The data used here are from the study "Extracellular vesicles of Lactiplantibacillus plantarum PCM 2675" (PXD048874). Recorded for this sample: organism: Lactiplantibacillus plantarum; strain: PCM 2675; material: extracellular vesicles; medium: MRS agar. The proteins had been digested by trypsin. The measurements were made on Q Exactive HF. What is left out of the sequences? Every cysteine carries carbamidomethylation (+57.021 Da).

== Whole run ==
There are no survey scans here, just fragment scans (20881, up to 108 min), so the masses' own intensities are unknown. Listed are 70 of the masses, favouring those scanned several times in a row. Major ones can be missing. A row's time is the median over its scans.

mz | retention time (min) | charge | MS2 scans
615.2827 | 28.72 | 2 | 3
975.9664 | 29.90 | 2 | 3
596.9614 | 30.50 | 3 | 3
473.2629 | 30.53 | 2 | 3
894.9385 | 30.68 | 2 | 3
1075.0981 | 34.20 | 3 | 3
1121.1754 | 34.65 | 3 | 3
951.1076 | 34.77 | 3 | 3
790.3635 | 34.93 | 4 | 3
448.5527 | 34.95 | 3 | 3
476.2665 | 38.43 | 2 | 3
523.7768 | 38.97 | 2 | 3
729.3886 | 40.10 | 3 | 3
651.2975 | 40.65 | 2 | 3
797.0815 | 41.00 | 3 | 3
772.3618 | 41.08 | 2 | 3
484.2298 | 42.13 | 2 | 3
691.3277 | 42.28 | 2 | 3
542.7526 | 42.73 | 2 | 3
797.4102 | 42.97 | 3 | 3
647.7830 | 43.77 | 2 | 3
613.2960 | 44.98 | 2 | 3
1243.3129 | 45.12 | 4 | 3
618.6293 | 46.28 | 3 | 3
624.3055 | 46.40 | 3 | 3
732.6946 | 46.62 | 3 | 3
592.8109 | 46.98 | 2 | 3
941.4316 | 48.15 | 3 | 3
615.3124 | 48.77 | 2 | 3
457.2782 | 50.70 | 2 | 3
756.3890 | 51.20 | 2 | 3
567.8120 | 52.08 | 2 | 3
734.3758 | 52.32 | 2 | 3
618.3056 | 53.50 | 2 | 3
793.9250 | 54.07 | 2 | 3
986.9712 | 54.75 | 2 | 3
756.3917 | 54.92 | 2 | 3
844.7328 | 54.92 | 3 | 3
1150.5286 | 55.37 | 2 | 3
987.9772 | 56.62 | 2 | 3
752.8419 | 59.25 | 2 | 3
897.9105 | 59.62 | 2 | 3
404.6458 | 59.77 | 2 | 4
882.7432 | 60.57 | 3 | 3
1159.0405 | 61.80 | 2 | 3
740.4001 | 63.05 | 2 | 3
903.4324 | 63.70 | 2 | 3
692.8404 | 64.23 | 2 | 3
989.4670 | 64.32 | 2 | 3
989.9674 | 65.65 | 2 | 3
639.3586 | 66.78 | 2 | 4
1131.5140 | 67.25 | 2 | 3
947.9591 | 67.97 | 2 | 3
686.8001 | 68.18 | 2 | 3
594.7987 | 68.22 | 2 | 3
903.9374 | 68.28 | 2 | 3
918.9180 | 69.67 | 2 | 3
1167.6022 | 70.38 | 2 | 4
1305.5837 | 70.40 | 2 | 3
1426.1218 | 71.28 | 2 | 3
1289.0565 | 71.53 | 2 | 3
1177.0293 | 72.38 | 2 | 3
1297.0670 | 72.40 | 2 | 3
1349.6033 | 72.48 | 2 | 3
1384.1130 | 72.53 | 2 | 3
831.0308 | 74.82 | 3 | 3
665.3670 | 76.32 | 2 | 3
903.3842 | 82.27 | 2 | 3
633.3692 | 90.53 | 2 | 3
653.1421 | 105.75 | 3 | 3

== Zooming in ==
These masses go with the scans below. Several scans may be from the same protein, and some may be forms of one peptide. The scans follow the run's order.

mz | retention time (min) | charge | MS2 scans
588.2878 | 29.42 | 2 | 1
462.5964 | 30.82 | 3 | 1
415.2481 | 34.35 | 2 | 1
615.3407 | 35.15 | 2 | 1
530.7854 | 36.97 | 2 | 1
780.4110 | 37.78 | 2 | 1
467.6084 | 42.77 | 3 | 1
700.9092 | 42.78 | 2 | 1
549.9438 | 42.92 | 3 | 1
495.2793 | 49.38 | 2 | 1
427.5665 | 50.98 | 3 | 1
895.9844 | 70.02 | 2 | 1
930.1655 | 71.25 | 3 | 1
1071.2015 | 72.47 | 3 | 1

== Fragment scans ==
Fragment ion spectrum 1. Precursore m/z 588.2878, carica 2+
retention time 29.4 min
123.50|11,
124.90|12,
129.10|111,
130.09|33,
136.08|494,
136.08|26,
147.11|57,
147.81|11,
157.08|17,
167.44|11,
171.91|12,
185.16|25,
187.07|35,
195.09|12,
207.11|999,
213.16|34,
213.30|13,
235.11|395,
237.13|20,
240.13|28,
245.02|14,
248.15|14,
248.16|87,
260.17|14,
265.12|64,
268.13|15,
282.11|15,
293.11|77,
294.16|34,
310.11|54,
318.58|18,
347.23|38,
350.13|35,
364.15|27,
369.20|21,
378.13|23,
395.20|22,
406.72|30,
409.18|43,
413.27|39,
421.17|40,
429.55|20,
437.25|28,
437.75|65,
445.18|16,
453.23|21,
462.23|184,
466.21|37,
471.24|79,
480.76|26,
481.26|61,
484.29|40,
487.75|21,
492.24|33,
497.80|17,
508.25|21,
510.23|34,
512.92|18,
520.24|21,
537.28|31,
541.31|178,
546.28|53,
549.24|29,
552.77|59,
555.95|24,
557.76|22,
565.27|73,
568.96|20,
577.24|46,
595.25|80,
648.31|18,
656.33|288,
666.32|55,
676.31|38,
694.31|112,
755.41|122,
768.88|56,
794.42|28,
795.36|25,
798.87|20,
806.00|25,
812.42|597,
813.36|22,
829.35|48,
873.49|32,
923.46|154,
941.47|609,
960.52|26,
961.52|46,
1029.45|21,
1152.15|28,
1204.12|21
Interpreted peaks:
| m/z | ion |
|---|---|
| 207.11 | a2+ |
| 941.47 | y9+ |
| 812.42 | y8+ |
| 136.08 | imm(Y) |
| 235.11 | b2+ |
| 656.33 | y6+ |
| 462.23 | y9-H2O++ |
| 541.31 | y5+ |
| 923.46 | y9-H2O+ |
| 755.41 | y7+ |
| 129.10 | y1-H2O+ |
| 248.16 | y2+ |
| 471.24 | y9++ |
| 293.11 | internal YE |
| 265.12 | internal YE-CO |
| 552.77 | y10++ |
| 147.11 | y1+ |
| 310.11 | internal DGH |
| 829.35 | b8+ |
| 409.18 | internal VDGH |
| 484.29 | y4+ |
| 421.17 | b4+ |
| 347.23 | y3+ |
| 187.07 | internal EG |
| 350.13 | internal YEG |
| 294.16 | internal GHV |
| 130.09 | y1-NH3+ |
| 492.24 | a5+ |
| 406.72 | y8++ |
| 794.42 | y8-H2O+ |
| 364.15 | b3+ |
| 395.20 | internal GHVT |
| 520.24 | b5+ |
| 369.20 | y7-H2O++ |
| 237.13 | internal HV |
| 195.09 | internal GH |
Best hit: AYEGVDGHVTK (almost certain, 99%)
From: NADH peroxidase (Lp19_1396, A0A0G9F7S8, Lactiplantibacillus plantarum)

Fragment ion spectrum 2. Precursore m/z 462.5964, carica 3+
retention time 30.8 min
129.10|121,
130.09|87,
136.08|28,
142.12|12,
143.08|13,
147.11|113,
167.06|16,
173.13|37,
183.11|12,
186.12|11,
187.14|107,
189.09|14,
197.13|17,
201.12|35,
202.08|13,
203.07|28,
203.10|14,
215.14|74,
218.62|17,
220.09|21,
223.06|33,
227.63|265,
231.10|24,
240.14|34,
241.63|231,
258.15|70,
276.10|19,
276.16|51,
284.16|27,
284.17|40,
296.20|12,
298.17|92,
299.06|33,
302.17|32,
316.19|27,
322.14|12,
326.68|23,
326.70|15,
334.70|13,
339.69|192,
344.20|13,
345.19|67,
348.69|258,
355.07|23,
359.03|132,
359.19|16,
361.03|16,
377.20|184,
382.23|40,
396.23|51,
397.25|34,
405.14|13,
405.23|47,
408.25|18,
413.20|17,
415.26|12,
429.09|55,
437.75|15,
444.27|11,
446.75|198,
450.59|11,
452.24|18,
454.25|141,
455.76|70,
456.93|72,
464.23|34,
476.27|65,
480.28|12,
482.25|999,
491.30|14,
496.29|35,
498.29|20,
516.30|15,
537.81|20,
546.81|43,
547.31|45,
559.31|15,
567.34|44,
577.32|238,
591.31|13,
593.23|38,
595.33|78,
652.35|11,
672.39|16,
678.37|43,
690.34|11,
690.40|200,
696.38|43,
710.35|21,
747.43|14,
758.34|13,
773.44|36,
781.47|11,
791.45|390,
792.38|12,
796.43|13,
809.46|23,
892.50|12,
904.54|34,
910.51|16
Interpreted peaks:
| m/z | ion |
|---|---|
| 482.25 | b4+ |
| 791.45 | y7+ |
| 348.69 | b6++ |
| 577.32 | y5+ |
| 241.63 | b4++ |
| 690.40 | y6+ |
| 446.75 | b8-H2O++ |
| 339.69 | b6-H2O++ |
| 377.20 | y3+ |
| 454.25 | a4+ |
| 129.10 | y1-H2O+ |
| 147.11 | y1+ |
| 187.14 | internal IT-CO |
| 298.17 | b5++ |
| 130.09 | y1-NH3+ |
| 595.33 | b5+ |
| 215.14 | internal IT |
| 258.15 | y2-H2O+ |
| 455.76 | b8++ |
| 345.19 | b3+ |
| 476.27 | y4+ |
| 276.16 | y2+ |
| 396.23 | y7++ |
| 405.23 | b7++ |
| 547.31 | b10-H2O++ 13C |
| 567.34 | a5+ |
| 696.38 | b6+ |
| 546.81 | b10-H2O++ |
| 678.37 | b6-H2O+ |
| 173.13 | internal TV-CO |
| 773.44 | y7-H2O+ |
| 201.12 | internal TV |
| 496.29 | b9-H2O++ |
| 904.54 | y8+ |
| 464.23 | b4-H2O+ |
| 302.17 | internal TVT |
| 316.19 | internal TIT |
| 231.10 | internal TE |
| 809.46 | b7+ |
| 197.13 | internal IT-H2O |
| 359.19 | y3-H2O+ |
| 672.39 | y6-H2O+ |
| 910.51 | b8+ |
| 559.31 | y5-H2O+ |
| 189.09 | internal TS |
| 203.10 | internal TE-CO |
| 183.11 | internal TV-H2O |
| 892.50 | b8-H2O+ |
| 415.26 | internal TITV |
| 781.47 | a7+ |
Best hit: RTSHITITVTEK (almost certain, 99%)
From: Large ribosomal subunit protein uL22 (rplV, Q88XY1, Lactiplantibacillus plantarum)

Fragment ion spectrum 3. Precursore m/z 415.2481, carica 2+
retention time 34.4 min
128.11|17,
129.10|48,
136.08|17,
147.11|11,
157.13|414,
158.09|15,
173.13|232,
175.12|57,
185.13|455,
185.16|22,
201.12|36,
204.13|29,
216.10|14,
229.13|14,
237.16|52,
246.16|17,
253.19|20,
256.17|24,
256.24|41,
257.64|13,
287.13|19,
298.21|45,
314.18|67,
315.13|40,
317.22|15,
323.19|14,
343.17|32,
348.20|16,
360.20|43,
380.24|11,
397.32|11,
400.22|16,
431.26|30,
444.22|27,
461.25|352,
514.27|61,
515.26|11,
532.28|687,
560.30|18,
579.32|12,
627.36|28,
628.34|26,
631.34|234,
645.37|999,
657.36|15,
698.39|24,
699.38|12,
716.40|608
Interpreted peaks:
| m/z | ion |
|---|---|
| 645.37 | y6+ |
| 532.28 | y5+ |
| 716.40 | y7+ |
| 185.13 | b2+ |
| 157.13 | a2+ |
| 461.25 | y4+ |
| 314.18 | y6-H2O++ |
| 514.27 | y5-H2O+ |
| 175.12 | y1+ |
| 298.21 | b3+ |
| 360.20 | y3+ |
| 343.17 | y3-NH3+ |
| 627.36 | y6-H2O+ |
| 444.22 | y4-NH3+ |
| 628.34 | y6-NH3+ |
| 256.17 | internal ALA |
| 698.39 | y7-H2O+ |
| 287.13 | internal ATN |
| 246.16 | y2+ |
| 400.22 | internal LATN |
| 158.09 | y1-NH3+ |
| 323.19 | y6++ |
| 229.13 | y2-NH3+ |
| 216.10 | internal TN |
| 257.64 | y5-H2O++ |
| 699.38 | y7-NH3+ |
| 515.26 | y5-NH3+ |
Best hit: IALATNAR (almost certain, 99%)
From: NADH peroxidase (Lp19_1396, A0A0G9F7S8, Lactiplantibacillus plantarum)

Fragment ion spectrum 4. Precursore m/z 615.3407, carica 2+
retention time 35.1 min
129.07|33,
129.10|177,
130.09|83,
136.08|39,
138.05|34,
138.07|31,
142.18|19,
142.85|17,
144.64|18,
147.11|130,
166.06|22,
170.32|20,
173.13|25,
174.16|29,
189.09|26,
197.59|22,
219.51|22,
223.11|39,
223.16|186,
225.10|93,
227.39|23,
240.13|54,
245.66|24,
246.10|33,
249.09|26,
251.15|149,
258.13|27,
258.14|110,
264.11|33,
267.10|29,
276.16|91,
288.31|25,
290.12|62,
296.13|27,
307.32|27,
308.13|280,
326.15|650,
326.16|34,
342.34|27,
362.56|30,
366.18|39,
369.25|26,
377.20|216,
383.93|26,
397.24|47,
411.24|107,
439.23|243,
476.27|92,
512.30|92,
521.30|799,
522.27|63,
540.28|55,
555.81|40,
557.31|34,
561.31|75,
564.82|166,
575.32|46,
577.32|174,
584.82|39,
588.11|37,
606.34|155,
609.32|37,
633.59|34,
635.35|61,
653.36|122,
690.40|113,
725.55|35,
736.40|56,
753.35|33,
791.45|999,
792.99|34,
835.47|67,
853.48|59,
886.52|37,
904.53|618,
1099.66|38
Compared with scan 2, this peptide measures about 156.10 Da lighter. Shared peaks include that scan's y1+, y2+, y3+, y4+, y5+, y6+, y7+ and y8+. Shifted by that mass: that scan's b3+ to 189.09 (b2+ here), b4+ to 326.15 (b3+ here), b5+ to 439.23 (b4+ here), b6+ to 540.28 (b5+ here), b7+ to 653.36 (b6+ here).
Interpreted peaks:
| m/z | ion |
|---|---|
| 791.45 | y7+ |
| 521.30 | y9++ |
| 326.15 | b3+ |
| 904.53 | y8+ |
| 308.13 | b3-H2O+ |
| 439.23 | b4+ |
| 377.20 | y3+ |
| 223.16 | internal HI-CO |
| 129.10 | y1-H2O+ |
| 577.32 | y5+ |
| 564.82 | y10++ |
| 606.34 | precursor-H2O++ |
| 251.15 | internal HI |
| 147.11 | y1+ |
| 653.36 | b6+ |
| 690.40 | y6+ |
| 258.14 | y2-H2O+ |
| 411.24 | a4+ |
| 225.10 | internal SH |
| 512.30 | y9-H2O++ |
| 476.27 | y4+ |
| 276.16 | y2+ |
| 130.09 | y1-NH3+ |
| 835.47 | b8-H2O+ |
| 522.27 | b5-H2O+ |
| 635.35 | b6-H2O+ |
| 853.48 | b8+ |
| 736.40 | b7-H2O+ |
| 540.28 | b5+ |
| 555.81 | y10-H2O++ |
| 886.52 | y8-H2O+ |
| 189.09 | b2+ |
Best hit: TSHITITVTEK (almost certain, 99%)
From: Large ribosomal subunit protein uL22 (rplV, Q88XY1, Lactiplantibacillus plantarum)

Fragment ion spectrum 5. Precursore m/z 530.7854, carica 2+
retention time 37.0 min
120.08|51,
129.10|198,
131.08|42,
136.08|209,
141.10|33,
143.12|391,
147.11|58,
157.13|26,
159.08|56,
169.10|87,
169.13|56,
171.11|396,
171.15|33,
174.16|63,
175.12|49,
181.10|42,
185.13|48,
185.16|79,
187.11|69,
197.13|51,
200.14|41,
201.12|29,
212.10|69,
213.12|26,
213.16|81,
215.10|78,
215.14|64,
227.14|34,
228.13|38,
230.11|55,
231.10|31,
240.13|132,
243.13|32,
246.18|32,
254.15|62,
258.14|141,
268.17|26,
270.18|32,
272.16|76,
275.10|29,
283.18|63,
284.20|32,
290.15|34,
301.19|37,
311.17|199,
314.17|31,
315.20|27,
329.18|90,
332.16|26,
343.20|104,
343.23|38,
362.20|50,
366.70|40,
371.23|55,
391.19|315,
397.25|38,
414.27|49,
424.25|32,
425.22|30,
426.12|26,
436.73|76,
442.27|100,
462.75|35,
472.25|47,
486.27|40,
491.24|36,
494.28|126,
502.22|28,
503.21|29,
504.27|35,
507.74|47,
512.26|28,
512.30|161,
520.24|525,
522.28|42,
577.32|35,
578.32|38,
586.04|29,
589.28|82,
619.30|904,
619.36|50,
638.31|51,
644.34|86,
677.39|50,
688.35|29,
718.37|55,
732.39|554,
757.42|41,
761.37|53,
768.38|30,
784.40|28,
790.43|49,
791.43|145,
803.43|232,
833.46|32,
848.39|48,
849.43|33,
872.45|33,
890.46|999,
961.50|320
Interpreted peaks:
| m/z | ion |
|---|---|
| 890.46 | y8+ |
| 619.30 | y5+ |
| 732.39 | y6+ |
| 520.24 | y4+ |
| 171.11 | b2+ |
| 143.12 | a2+ |
| 961.50 | y9+ |
| 391.19 | y3+ |
| 803.43 | y7+ |
| 311.17 | b4-H2O+ |
| 258.14 | b3+ |
| 240.13 | b3-H2O+ |
| 343.20 | internal ASAL |
| 442.27 | b5+ |
| 329.18 | b4+ |
| 213.16 | internal LV |
| 185.16 | internal LV-CO |
| 272.16 | internal SAL |
| 436.73 | y8-H2O++ |
| 212.10 | internal ASA-H2O |
| 254.15 | internal SAL-H2O |
| 159.08 | internal AS |
| 230.11 | internal ASA |
| 371.23 | internal SALV |
| 414.27 | a5+ |
| 185.13 | internal AL |
| 472.25 | y9-H2O++ |
| 131.08 | internal AS-CO |
| 486.27 | internal VETR |
| 366.70 | y6++ |
| 301.19 | a4+ |
| 290.15 | y2+ |
| 872.45 | y8-H2O+ |
| 284.20 | internal ALV |
| 424.25 | b5-H2O+ |
| 231.10 | internal ET |
| 503.21 | y4-NH3+ |
| 502.22 | y4-H2O+ |
| 157.13 | internal AL-CO |
Best hit: VASALVETRD (almost certain, 99%)
From: Ribitol-5-phosphate cytidylyltransferase (tarI, A0AAP5Q279, Lactiplantibacillus pentosus)

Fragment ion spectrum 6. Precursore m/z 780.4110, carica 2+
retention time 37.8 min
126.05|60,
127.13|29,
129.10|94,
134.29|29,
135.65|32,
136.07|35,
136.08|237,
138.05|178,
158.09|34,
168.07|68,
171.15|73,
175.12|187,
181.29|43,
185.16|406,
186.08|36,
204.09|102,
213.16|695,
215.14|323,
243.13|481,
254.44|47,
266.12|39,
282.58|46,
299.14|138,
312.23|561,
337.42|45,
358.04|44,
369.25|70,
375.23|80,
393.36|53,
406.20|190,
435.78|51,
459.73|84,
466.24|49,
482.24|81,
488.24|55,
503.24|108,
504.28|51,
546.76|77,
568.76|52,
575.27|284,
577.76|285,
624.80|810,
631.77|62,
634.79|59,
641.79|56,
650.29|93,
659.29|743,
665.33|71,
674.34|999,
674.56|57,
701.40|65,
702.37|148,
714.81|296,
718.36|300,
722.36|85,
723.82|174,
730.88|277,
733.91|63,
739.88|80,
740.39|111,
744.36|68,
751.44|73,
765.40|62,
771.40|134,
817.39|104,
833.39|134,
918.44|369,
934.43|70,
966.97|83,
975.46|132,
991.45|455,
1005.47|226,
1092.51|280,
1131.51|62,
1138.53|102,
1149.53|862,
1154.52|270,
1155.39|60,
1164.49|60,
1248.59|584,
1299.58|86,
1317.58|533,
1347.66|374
Interpreted peaks:
| m/z | ion |
|---|---|
| 674.34 | y13++ |
| 1149.53 | y11+ |
| 624.80 | y12++ |
| 213.16 | b2+ |
| 1248.59 | y12+ |
| 312.23 | b3+ |
| 185.16 | a2+ |
| 1347.66 | y13+ |
| 918.44 | y8+ |
| 575.27 | y11++ |
| 1092.51 | y10+ |
| 730.88 | y14++ |
| 136.08 | imm(Y) |
| 1005.47 | y9+ |
| 175.12 | y1+ |
| 771.40 | precursor-H2O++ |
| 503.24 | y9++ |
| 459.73 | y8++ |
| 375.23 | y3+ |
| 546.76 | y10++ |
| 665.33 | y13-H2O++ |
| 369.25 | internal IVVG |
| 1131.51 | y11-H2O+ |
| 504.28 | y4+ |
| 158.09 | y1-NH3+ |
Best hit: VIVVGSSHGGYETVR (almost certain, 99%)
From: NADH peroxidase (Lp19_1396, A0A0G9F7S8, Lactiplantibacillus plantarum)

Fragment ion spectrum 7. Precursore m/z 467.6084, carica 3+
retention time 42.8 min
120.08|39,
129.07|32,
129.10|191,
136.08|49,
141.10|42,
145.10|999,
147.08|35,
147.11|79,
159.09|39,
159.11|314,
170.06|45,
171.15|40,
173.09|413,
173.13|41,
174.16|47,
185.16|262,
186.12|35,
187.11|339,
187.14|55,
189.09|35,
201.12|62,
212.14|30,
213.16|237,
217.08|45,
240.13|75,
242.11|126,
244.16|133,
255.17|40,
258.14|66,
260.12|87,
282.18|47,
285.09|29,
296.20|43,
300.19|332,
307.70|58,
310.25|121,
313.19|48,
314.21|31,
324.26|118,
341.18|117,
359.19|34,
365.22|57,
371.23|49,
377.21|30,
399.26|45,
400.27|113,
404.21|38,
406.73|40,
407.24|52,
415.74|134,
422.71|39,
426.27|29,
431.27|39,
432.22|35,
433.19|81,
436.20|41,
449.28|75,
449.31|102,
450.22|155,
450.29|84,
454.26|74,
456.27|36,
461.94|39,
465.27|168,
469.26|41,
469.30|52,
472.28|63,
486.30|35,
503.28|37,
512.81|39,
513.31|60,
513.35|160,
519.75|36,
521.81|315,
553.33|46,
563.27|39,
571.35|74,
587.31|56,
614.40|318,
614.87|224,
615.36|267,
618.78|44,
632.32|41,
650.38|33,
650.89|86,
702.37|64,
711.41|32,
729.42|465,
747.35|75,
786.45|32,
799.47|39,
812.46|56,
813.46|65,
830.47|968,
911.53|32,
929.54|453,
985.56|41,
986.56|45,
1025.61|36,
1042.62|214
Interpreted peaks:
| m/z | ion |
|---|---|
| 145.10 | a2+ |
| 830.47 | y7+ |
| 729.42 | y6+ |
| 929.54 | y8+ |
| 173.09 | b2+ |
| 187.11 | internal SV |
| 300.19 | internal SVL |
| 614.40 | y5+ |
| 521.81 | y9++ |
| 159.11 | internal SV-CO |
| 615.36 | y11++ 13C |
| 185.16 | internal VL-CO |
| 213.16 | internal VL |
| 614.87 | y11++ |
| 1042.62 | y9+ |
| 129.10 | y1-H2O+ |
| 465.27 | y8++ |
| 513.35 | y4+ |
| 415.74 | y7++ |
| 244.16 | y2+ |
| 242.11 | b3-H2O+ |
| 341.18 | b4-H2O+ |
| 400.27 | y3+ |
| 260.12 | b3+ |
| 147.11 | y1+ |
| 240.13 | internal ASV-H2O |
| 454.26 | b5-H2O+ |
| 571.35 | b6+ |
| 258.14 | internal ASV |
| 472.28 | b5+ |
| 201.12 | internal VT |
| 307.70 | y5++ |
| 365.22 | y6++ |
| 812.46 | y7-H2O+ |
| 371.23 | internal ASVL |
| 282.18 | internal SVL-H2O |
| 553.33 | b6-H2O+ |
| 399.26 | internal SVLV |
| 217.08 | internal TD |
| 296.20 | internal LVT-H2O |
| 173.13 | internal VT-CO |
| 406.73 | y7-H2O++ |
| 512.81 | y9-H2O++ |
| 456.27 | y8-H2O++ |
| 189.09 | internal TD-CO |
| 359.19 | b4+ |
| 650.38 | y12++ |
| 911.53 | y8-H2O+ |
| 711.41 | y6-H2O+ |
| 314.21 | internal LVT |
Best hit: TASVLVTDTIRPK (almost certain, 99%)
From: NADH peroxidase (Lp19_1396, A0A0G9F7S8, Lactiplantibacillus plantarum)

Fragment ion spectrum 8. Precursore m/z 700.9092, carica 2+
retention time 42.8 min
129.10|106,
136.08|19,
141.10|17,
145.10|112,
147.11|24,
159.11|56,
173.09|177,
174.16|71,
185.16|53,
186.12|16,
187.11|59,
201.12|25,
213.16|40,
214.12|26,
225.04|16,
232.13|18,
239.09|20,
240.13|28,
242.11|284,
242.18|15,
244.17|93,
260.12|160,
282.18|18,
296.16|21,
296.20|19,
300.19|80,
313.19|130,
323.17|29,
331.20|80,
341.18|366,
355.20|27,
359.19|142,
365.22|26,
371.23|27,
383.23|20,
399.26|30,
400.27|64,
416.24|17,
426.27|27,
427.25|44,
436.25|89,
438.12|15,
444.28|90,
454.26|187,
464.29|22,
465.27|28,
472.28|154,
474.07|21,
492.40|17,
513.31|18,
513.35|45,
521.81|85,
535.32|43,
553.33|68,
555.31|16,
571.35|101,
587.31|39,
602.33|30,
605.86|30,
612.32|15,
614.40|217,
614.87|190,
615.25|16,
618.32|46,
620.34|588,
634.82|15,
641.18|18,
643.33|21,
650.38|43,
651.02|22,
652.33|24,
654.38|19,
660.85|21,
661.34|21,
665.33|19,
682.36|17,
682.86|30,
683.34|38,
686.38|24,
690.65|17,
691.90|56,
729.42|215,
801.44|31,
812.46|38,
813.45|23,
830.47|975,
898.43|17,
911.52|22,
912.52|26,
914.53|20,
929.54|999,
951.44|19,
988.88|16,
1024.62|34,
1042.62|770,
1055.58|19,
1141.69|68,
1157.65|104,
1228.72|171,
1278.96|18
Same neutral mass as scan 7, at another charge and at about the same time. Recurring here: that scan's y6++, y7+, y8+, y8++, y9+, y9++, y11++ and y12++.
Interpreted peaks:
| m/z | ion |
|---|---|
| 929.54 | y8+ |
| 830.47 | y7+ |
| 1042.62 | y9+ |
| 341.18 | b4-H2O+ |
| 242.11 | b3-H2O+ |
| 614.40 | y5+ |
| 729.42 | y6+ |
| 614.87 | y11++ |
| 454.26 | b5-H2O+ |
| 173.09 | b2+ |
| 1228.72 | y11+ |
| 260.12 | b3+ |
| 472.28 | b5+ |
| 359.19 | b4+ |
| 145.10 | a2+ |
| 129.10 | y1-H2O+ |
| 1157.65 | b11+ |
| 571.35 | b6+ |
| 244.17 | y2+ |
| 444.28 | a5+ |
| 521.81 | y9++ |
| 300.19 | internal SVL |
| 331.20 | a4+ |
| 1141.69 | y10+ |
| 553.33 | b6-H2O+ |
| 400.27 | y3+ |
| 187.11 | internal SV |
| 691.90 | precursor-H2O++ |
| 159.11 | internal SV-CO |
| 185.16 | internal VL-CO |
| 513.35 | y4+ |
| 650.38 | y12++ |
| 213.16 | internal VL |
| 812.46 | y7-H2O+ |
| 1024.62 | y9-H2O+ |
| 605.86 | y11-H2O++ |
| 399.26 | internal SVLV |
| 465.27 | y8++ |
| 371.23 | internal ASVL |
| 365.22 | y6++ |
| 201.12 | internal VT |
| 147.11 | y1+ |
| 813.45 | y7-NH3+ |
| 911.52 | y8-H2O+ |
| 654.38 | b7-H2O+ |
| 232.13 | a3+ |
| 282.18 | internal SVL-H2O |
Best hit: TASVLVTDTIRPK (almost certain, 99%)
From: NADH peroxidase (Lp19_1396, A0A0G9F7S8, Lactiplantibacillus plantarum)

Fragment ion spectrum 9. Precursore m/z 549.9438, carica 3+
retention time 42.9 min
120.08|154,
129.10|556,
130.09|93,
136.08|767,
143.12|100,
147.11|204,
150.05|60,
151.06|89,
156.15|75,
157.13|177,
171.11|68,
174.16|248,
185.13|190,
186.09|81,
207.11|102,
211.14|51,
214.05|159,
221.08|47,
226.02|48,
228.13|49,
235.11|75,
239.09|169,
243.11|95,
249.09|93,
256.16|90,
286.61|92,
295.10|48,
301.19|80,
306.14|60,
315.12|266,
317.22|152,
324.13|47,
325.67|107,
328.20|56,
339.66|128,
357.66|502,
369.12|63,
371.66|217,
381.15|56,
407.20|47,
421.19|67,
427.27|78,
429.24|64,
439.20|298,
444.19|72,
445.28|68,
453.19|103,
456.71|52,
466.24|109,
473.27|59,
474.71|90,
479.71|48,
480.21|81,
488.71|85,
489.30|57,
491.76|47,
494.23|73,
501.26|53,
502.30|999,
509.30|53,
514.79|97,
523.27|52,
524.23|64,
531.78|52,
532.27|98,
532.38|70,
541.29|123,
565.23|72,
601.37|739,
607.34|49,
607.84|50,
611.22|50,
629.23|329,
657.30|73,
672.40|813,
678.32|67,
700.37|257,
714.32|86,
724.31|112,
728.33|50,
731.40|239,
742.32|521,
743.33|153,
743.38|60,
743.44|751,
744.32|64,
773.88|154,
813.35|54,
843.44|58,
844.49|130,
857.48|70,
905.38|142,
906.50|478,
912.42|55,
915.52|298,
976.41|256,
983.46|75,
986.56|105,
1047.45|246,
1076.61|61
Interpreted peaks:
| m/z | ion |
|---|---|
| 502.30 | y5+ |
| 672.40 | y7+ |
| 136.08 | imm(Y) |
| 743.44 | y8+ |
| 601.37 | y6+ |
| 129.10 | y1-H2O+ |
| 742.32 | b7+ |
| 906.50 | y9+ |
| 629.23 | b6+ |
| 315.12 | b6++ |
| 700.37 | y14++ |
| 976.41 | b9+ |
| 1047.45 | b10+ |
| 371.66 | b7++ |
| 147.11 | y1+ |
| 773.88 | y15++ |
| 317.22 | y3+ |
| 905.38 | b8+ |
| 724.31 | b7-H2O+ |
| 453.19 | b8++ |
| 207.11 | internal YA-CO |
| 143.12 | internal GI-CO |
| 243.11 | internal GQG |
| 249.09 | b2+ |
| 130.09 | y1-NH3+ |
| 286.61 | b5++ |
| 714.32 | a7+ |
| 488.71 | b9++ |
| 186.09 | internal GQ |
| 301.19 | y6++ |
| 427.27 | y4-H2O+ |
| 235.11 | internal YA |
| 983.46 | b10-CH4SO+ |
| 657.30 | b13-H2O++ |
| 444.19 | b8-H2O++ |
| 565.23 | b6-CH4SO+ |
| 171.11 | internal GI |
| 445.28 | y4+ |
| 678.32 | b7-CH4SO+ |
| 524.23 | b10++ |
| 1076.61 | y11+ |
| 306.14 | internal YAA |
| 381.15 | internal ADHG |
| 912.42 | b9-CH4SO+ |
| 607.84 | y12++ 13C |
| 611.22 | b6-H2O+ |
| 607.34 | y12++ |
| 228.13 | internal AVG |
| 479.71 | b9-H2O++ |
| 324.13 | internal ADH |
Best hit: TM(ox)ADHGIYAAVGQGIK (almost certain, 99%)
From: NADH peroxidase (Lp19_1396, A0A0G9F7S8, Lactiplantibacillus plantarum)

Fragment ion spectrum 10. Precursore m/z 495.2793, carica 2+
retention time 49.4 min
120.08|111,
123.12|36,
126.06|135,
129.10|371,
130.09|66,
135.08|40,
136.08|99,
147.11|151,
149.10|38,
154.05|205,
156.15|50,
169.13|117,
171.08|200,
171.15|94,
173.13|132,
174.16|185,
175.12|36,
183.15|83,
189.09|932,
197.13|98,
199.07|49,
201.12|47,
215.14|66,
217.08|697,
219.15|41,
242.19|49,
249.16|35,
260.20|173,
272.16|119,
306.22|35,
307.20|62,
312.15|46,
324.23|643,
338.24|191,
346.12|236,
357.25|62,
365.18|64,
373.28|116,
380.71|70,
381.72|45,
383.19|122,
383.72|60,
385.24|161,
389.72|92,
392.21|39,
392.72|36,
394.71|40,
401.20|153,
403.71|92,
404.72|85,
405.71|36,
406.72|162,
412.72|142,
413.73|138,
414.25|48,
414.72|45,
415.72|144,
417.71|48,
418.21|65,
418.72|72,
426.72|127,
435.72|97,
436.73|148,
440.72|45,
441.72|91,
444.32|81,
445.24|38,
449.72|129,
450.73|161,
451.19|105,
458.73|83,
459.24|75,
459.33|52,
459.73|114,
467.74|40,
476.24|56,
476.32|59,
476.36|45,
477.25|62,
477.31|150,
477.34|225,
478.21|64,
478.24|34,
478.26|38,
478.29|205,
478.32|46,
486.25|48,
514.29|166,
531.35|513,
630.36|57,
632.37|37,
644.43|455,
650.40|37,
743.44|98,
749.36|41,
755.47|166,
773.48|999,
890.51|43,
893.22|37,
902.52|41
Interpreted peaks:
| m/z | ion |
|---|---|
| 773.48 | y7+ |
| 189.09 | a2+ |
| 217.08 | b2+ |
| 531.35 | y5+ |
| 644.43 | y6+ |
| 129.10 | y1-H2O+ |
| 346.12 | b3+ |
| 260.20 | y2+ |
| 755.47 | y7-H2O+ |
| 385.24 | internal ISAL |
| 401.20 | internal EISA |
| 147.11 | y1+ |
| 272.16 | internal ISA |
| 373.28 | y3+ |
| 444.32 | y4+ |
| 130.09 | y1-NH3+ |
| 199.07 | b2-H2O+ |
| 242.19 | y2-H2O+ |
| 902.52 | y8+ |
Best hit: SEEISALIK (almost certain, 99%)
From: ATP synthase subunit alpha (atpA, Q88UU1, Lactiplantibacillus plantarum)

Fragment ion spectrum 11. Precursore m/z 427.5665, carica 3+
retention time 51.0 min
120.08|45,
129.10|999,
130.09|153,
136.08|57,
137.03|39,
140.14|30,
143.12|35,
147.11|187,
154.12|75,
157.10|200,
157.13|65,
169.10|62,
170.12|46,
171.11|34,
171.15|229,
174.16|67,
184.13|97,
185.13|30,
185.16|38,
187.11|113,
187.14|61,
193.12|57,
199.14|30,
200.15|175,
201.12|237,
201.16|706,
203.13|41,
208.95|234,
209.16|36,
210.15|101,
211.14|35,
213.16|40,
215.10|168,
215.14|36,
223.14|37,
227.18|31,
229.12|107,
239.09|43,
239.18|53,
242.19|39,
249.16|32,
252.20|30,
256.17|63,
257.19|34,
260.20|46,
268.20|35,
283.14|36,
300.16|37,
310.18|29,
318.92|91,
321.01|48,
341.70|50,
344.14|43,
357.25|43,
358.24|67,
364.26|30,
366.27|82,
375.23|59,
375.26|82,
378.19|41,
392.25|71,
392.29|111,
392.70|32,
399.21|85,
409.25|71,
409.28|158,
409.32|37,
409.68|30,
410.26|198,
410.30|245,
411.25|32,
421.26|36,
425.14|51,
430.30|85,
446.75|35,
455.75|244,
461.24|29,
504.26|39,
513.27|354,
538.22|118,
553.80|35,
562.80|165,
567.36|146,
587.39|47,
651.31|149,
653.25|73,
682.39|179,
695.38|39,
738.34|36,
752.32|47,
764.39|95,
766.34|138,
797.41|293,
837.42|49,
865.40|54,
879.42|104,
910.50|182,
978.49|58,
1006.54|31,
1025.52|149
Interpreted peaks:
| m/z | ion |
|---|---|
| 129.10 | a2+ |
| 513.27 | y9++ |
| 797.41 | y7+ |
| 455.75 | y8++ |
| 157.10 | b2+ |
| 147.11 | y1+ |
| 910.50 | y8+ |
| 682.39 | y6+ |
| 562.80 | y10++ |
| 130.09 | y1-NH3+ |
| 1025.52 | y9+ |
| 567.36 | y5+ |
| 430.30 | y4+ |
| 399.21 | y7++ |
| 256.17 | b3+ |
| 187.14 | y3++ |
| 425.14 | internal DDHG |
| 341.70 | y6++ |
| 260.20 | y2+ |
| 344.14 | internal DLD |
| 242.19 | y2-H2O+ |
| 504.26 | y9-H2O++ |
| 421.26 | internal HGLI |
| 553.80 | y10-H2O++ |
| 446.75 | y8-H2O++ |
Best hit: GVVDLDDHGLIK (almost certain, 99%)
From: NADH peroxidase (Lp19_1396, A0A0G9F7S8, Lactiplantibacillus plantarum)

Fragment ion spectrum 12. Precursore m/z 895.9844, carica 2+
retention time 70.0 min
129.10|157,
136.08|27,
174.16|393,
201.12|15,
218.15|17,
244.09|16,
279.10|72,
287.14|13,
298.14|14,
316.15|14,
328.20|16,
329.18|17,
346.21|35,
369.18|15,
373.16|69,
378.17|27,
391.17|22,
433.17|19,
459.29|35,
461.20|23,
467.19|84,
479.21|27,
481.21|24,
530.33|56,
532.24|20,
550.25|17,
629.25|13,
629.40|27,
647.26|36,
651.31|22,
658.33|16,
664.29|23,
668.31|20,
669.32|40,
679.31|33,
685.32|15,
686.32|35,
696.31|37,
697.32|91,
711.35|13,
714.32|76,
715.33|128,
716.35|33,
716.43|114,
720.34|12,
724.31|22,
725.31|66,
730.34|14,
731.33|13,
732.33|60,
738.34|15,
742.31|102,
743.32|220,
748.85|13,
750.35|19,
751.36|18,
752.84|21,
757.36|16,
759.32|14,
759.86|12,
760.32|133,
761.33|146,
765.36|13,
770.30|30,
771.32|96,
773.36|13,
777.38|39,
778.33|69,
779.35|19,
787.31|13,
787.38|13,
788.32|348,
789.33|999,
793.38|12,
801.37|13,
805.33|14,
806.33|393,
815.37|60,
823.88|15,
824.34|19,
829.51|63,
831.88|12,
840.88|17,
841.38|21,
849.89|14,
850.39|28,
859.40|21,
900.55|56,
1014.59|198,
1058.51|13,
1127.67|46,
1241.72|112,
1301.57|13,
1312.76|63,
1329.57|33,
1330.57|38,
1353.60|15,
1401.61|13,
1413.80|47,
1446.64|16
Interpreted peaks:
| m/z | ion |
|---|---|
| 1014.59 | y10+ |
| 129.10 | y1-H2O+ |
| 716.43 | y7+ |
| 1241.72 | y12+ |
| 279.10 | b2+ |
| 1312.76 | y13+ |
| 829.51 | y8+ |
| 530.33 | y5+ |
| 900.55 | y9+ |
| 1413.80 | y14+ |
| 1127.67 | y11+ |
| 777.38 | b7+ |
| 647.26 | b6-NH3+ |
| 346.21 | y3+ |
| 459.29 | y4+ |
| 629.40 | y6+ |
| 479.21 | b4+ |
| 378.17 | b3+ |
| 136.08 | imm(Y) |
| 461.20 | b4-H2O+ |
| 664.29 | b6+ |
| 532.24 | b5-H2O+ |
| 550.25 | b5+ |
| 218.15 | y2+ |
| 329.18 | y3-NH3+ |
| 328.20 | y3-H2O+ |
| 201.12 | y2-NH3+ |
| 316.15 | internal DVT |
| 298.14 | internal DVT-H2O |
| 1058.51 | b10-NH3+ |
| 287.14 | internal TAN |
Best hit: YDVTANINAISVAIQAK (almost certain, 99%)
From: NADH peroxidase (Lp19_1396, A0A0G9F7S8, Lactiplantibacillus plantarum)

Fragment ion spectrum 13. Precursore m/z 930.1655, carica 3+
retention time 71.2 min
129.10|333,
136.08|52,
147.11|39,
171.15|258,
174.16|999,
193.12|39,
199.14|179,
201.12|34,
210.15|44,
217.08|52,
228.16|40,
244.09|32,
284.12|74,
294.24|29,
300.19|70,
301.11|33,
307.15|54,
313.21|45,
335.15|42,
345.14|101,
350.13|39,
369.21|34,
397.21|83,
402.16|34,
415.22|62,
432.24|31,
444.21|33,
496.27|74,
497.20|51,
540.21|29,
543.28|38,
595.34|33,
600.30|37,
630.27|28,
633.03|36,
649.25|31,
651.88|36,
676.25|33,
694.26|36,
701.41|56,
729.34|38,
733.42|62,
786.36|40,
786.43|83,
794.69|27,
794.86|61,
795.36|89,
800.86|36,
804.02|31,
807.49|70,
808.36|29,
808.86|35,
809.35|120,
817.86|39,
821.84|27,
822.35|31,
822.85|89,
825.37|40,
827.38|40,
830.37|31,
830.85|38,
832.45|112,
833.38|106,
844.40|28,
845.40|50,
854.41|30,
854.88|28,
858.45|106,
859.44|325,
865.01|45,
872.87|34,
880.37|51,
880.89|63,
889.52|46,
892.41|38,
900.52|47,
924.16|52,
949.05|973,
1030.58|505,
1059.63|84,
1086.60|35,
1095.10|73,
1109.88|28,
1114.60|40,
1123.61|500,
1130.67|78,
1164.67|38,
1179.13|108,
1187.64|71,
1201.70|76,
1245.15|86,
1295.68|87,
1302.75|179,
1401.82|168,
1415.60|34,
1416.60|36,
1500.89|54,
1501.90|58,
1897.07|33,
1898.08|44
Interpreted peaks:
| m/z | ion |
|---|---|
| 949.05 | y19++ |
| 1030.58 | y20++ |
| 1123.61 | y22++ |
| 129.10 | y1-H2O+ |
| 171.15 | a2+ |
| 1302.75 | y13+ |
| 199.14 | b2+ |
| 1401.82 | y14+ |
| 1179.13 | y23-NH3++ |
| 345.14 | internal TDQ |
| 1295.68 | y25++ |
| 1245.15 | y24++ |
| 1059.63 | y10+ |
| 397.21 | b4-H2O+ |
| 1130.67 | y11+ |
| 1201.70 | y12+ |
| 496.27 | internal PADLV |
| 284.12 | internal PAD |
| 1095.10 | y21++ |
| 1187.64 | y23++ |
| 807.49 | y16++ |
| 300.19 | b3+ |
| 733.42 | y7+ |
| 415.22 | b4+ |
| 1501.90 | y15+ 13C |
| 701.41 | y14++ |
| 1500.89 | y15+ |
| 217.08 | internal TD |
| 924.16 | precursor-H2O+++ |
| 136.08 | imm(Y) |
| 900.52 | y18++ |
| 889.52 | y8+ |
| 865.01 | y17++ |
| 1114.60 | y22-H2O++ |
| 350.13 | internal GEY |
| 147.11 | y1+ |
| 543.28 | b5+ |
| 892.41 | b8+ |
| 729.34 | b7+ |
| 600.30 | b6+ |
| 651.88 | y13++ |
| 201.12 | internal VT |
| 402.16 | internal TDQG |
| 595.34 | internal PADLVV |
| 444.21 | internal VTDQ |
| 301.11 | internal DQG |
| 244.09 | internal DQ |
Best hit: VVTDQGEYPADLVVTAAGIRPATGFLK (almost certain, 99%)
From: NADH peroxidase (Lp19_1396, A0A0G9F7S8, Lactiplantibacillus plantarum)

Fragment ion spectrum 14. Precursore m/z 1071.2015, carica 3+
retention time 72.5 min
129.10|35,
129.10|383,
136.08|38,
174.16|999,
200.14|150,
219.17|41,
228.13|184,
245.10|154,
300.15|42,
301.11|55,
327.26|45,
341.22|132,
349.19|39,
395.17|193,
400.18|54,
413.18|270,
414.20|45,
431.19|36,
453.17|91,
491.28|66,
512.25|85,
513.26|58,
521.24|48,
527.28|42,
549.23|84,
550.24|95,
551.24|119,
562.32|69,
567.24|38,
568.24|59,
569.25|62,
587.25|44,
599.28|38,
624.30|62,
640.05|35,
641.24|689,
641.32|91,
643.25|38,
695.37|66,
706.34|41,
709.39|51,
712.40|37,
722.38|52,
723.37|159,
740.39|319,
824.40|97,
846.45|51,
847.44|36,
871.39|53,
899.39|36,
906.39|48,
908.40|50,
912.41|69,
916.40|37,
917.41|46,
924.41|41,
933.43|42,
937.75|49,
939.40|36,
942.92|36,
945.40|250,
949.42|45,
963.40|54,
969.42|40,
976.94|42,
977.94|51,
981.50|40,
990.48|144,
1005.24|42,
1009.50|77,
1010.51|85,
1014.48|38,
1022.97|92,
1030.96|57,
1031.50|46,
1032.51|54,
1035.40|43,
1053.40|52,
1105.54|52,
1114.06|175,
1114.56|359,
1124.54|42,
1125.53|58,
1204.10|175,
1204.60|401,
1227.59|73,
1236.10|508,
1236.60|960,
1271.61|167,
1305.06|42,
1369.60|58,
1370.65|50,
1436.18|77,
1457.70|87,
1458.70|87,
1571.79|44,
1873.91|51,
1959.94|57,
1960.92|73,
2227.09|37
Interpreted peaks:
| m/z | ion |
|---|---|
| 1236.60 | y24++ 13C |
| 1236.10 | y24++ |
| 1204.60 | y24-CH4SO++ 13C |
| 129.10 | y1-H2O+ |
| 1114.56 | y22++ 13C |
| 740.39 | b7+ |
| 413.18 | internal PM(ox)PA |
| 228.13 | b2+ |
| 1204.10 | y24-CH4SO++ |
| 1114.06 | y22++ |
| 1271.61 | y11+ |
| 723.37 | b7-NH3+ |
| 200.14 | a2+ |
| 341.22 | b3+ |
| 641.32 | b6+ |
| 1458.70 | y13+ 13C |
| 1457.70 | y13+ |
| 1010.51 | y9+ 13C |
| 512.25 | internal PM(ox)PAV |
| 1009.50 | y9+ |
| 1227.59 | y24-NH3++ |
| 562.32 | y6+ |
| 491.28 | y5+ |
| 624.30 | b6-NH3+ |
| 1959.94 | y19+ |
| 301.11 | internal GEN |
| 400.18 | internal GENV |
| 722.38 | b7-H2O+ |
| 1105.54 | y22-NH3++ |
| 709.39 | y7+ |
| 846.45 | y8+ |
| 414.20 | internal LGEN |
| 1124.54 | y10+ |
| 527.28 | b5+ |
| 300.15 | internal LGE |
| 599.28 | internal PM(ox)PAVS |
| 136.08 | imm(Y) |
| 712.40 | a7+ |
| 2227.09 | y22+ |
Best hit: NLLGENVPM(ox)PAVSGSSALSVFDYHFASTGVK at M+1 (almost certain, 99%)
From: NADH peroxidase (Lp19_1396, A0A0G9F7S8, Lactiplantibacillus plantarum)

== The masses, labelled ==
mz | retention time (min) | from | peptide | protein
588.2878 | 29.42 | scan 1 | AYEGVDGHVTK | NADH peroxidase (A0A0G9F7S8)
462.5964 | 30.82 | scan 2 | RTSHITITVTEK | rplV
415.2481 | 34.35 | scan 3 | IALATNAR | NADH peroxidase (A0A0G9F7S8)
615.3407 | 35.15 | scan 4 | TSHITITVTEK | rplV
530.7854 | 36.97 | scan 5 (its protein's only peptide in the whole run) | VASALVETRD | tarI (rests on one peptide)
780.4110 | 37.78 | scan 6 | VIVVGSSHGGYETVR | NADH peroxidase (A0A0G9F7S8)
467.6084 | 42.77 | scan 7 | TASVLVTDTIRPK | NADH peroxidase (A0A0G9F7S8)
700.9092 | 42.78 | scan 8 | TASVLVTDTIRPK | NADH peroxidase (A0A0G9F7S8)
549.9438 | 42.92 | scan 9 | TM(ox)ADHGIYAAVGQGIK | NADH peroxidase (A0A0G9F7S8)
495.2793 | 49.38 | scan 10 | SEEISALIK | atpA
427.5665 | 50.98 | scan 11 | GVVDLDDHGLIK | NADH peroxidase (A0A0G9F7S8)
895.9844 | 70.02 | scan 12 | YDVTANINAISVAIQAK | NADH peroxidase (A0A0G9F7S8)
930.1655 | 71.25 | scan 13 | VVTDQGEYPADLVVTAAGIRPATGFLK | NADH peroxidase (A0A0G9F7S8)
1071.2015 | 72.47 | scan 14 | NLLGENVPM(ox)PAVSGSSALSVFDYHFASTGVK at M+1 | NADH peroxidase (A0A0G9F7S8)

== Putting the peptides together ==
- Scans 1, 3, 6, 7, 8, 9, 11, 12, 13 and 14: 9 peptides of NADH peroxidase (Lp19_1396, A0A0G9F7S8, Lactiplantibacillus plantarum). These scans cover residues 3-17, 200-265, 297-304, 313-343, 354-366 and 399-415 of its 451 residues.
- Scans 2 and 4: 2 peptides of Large ribosomal subunit protein uL22 (rplV, Q88XY1, Lactiplantibacillus plantarum). These scans cover residues 104-115 of its 115 residues.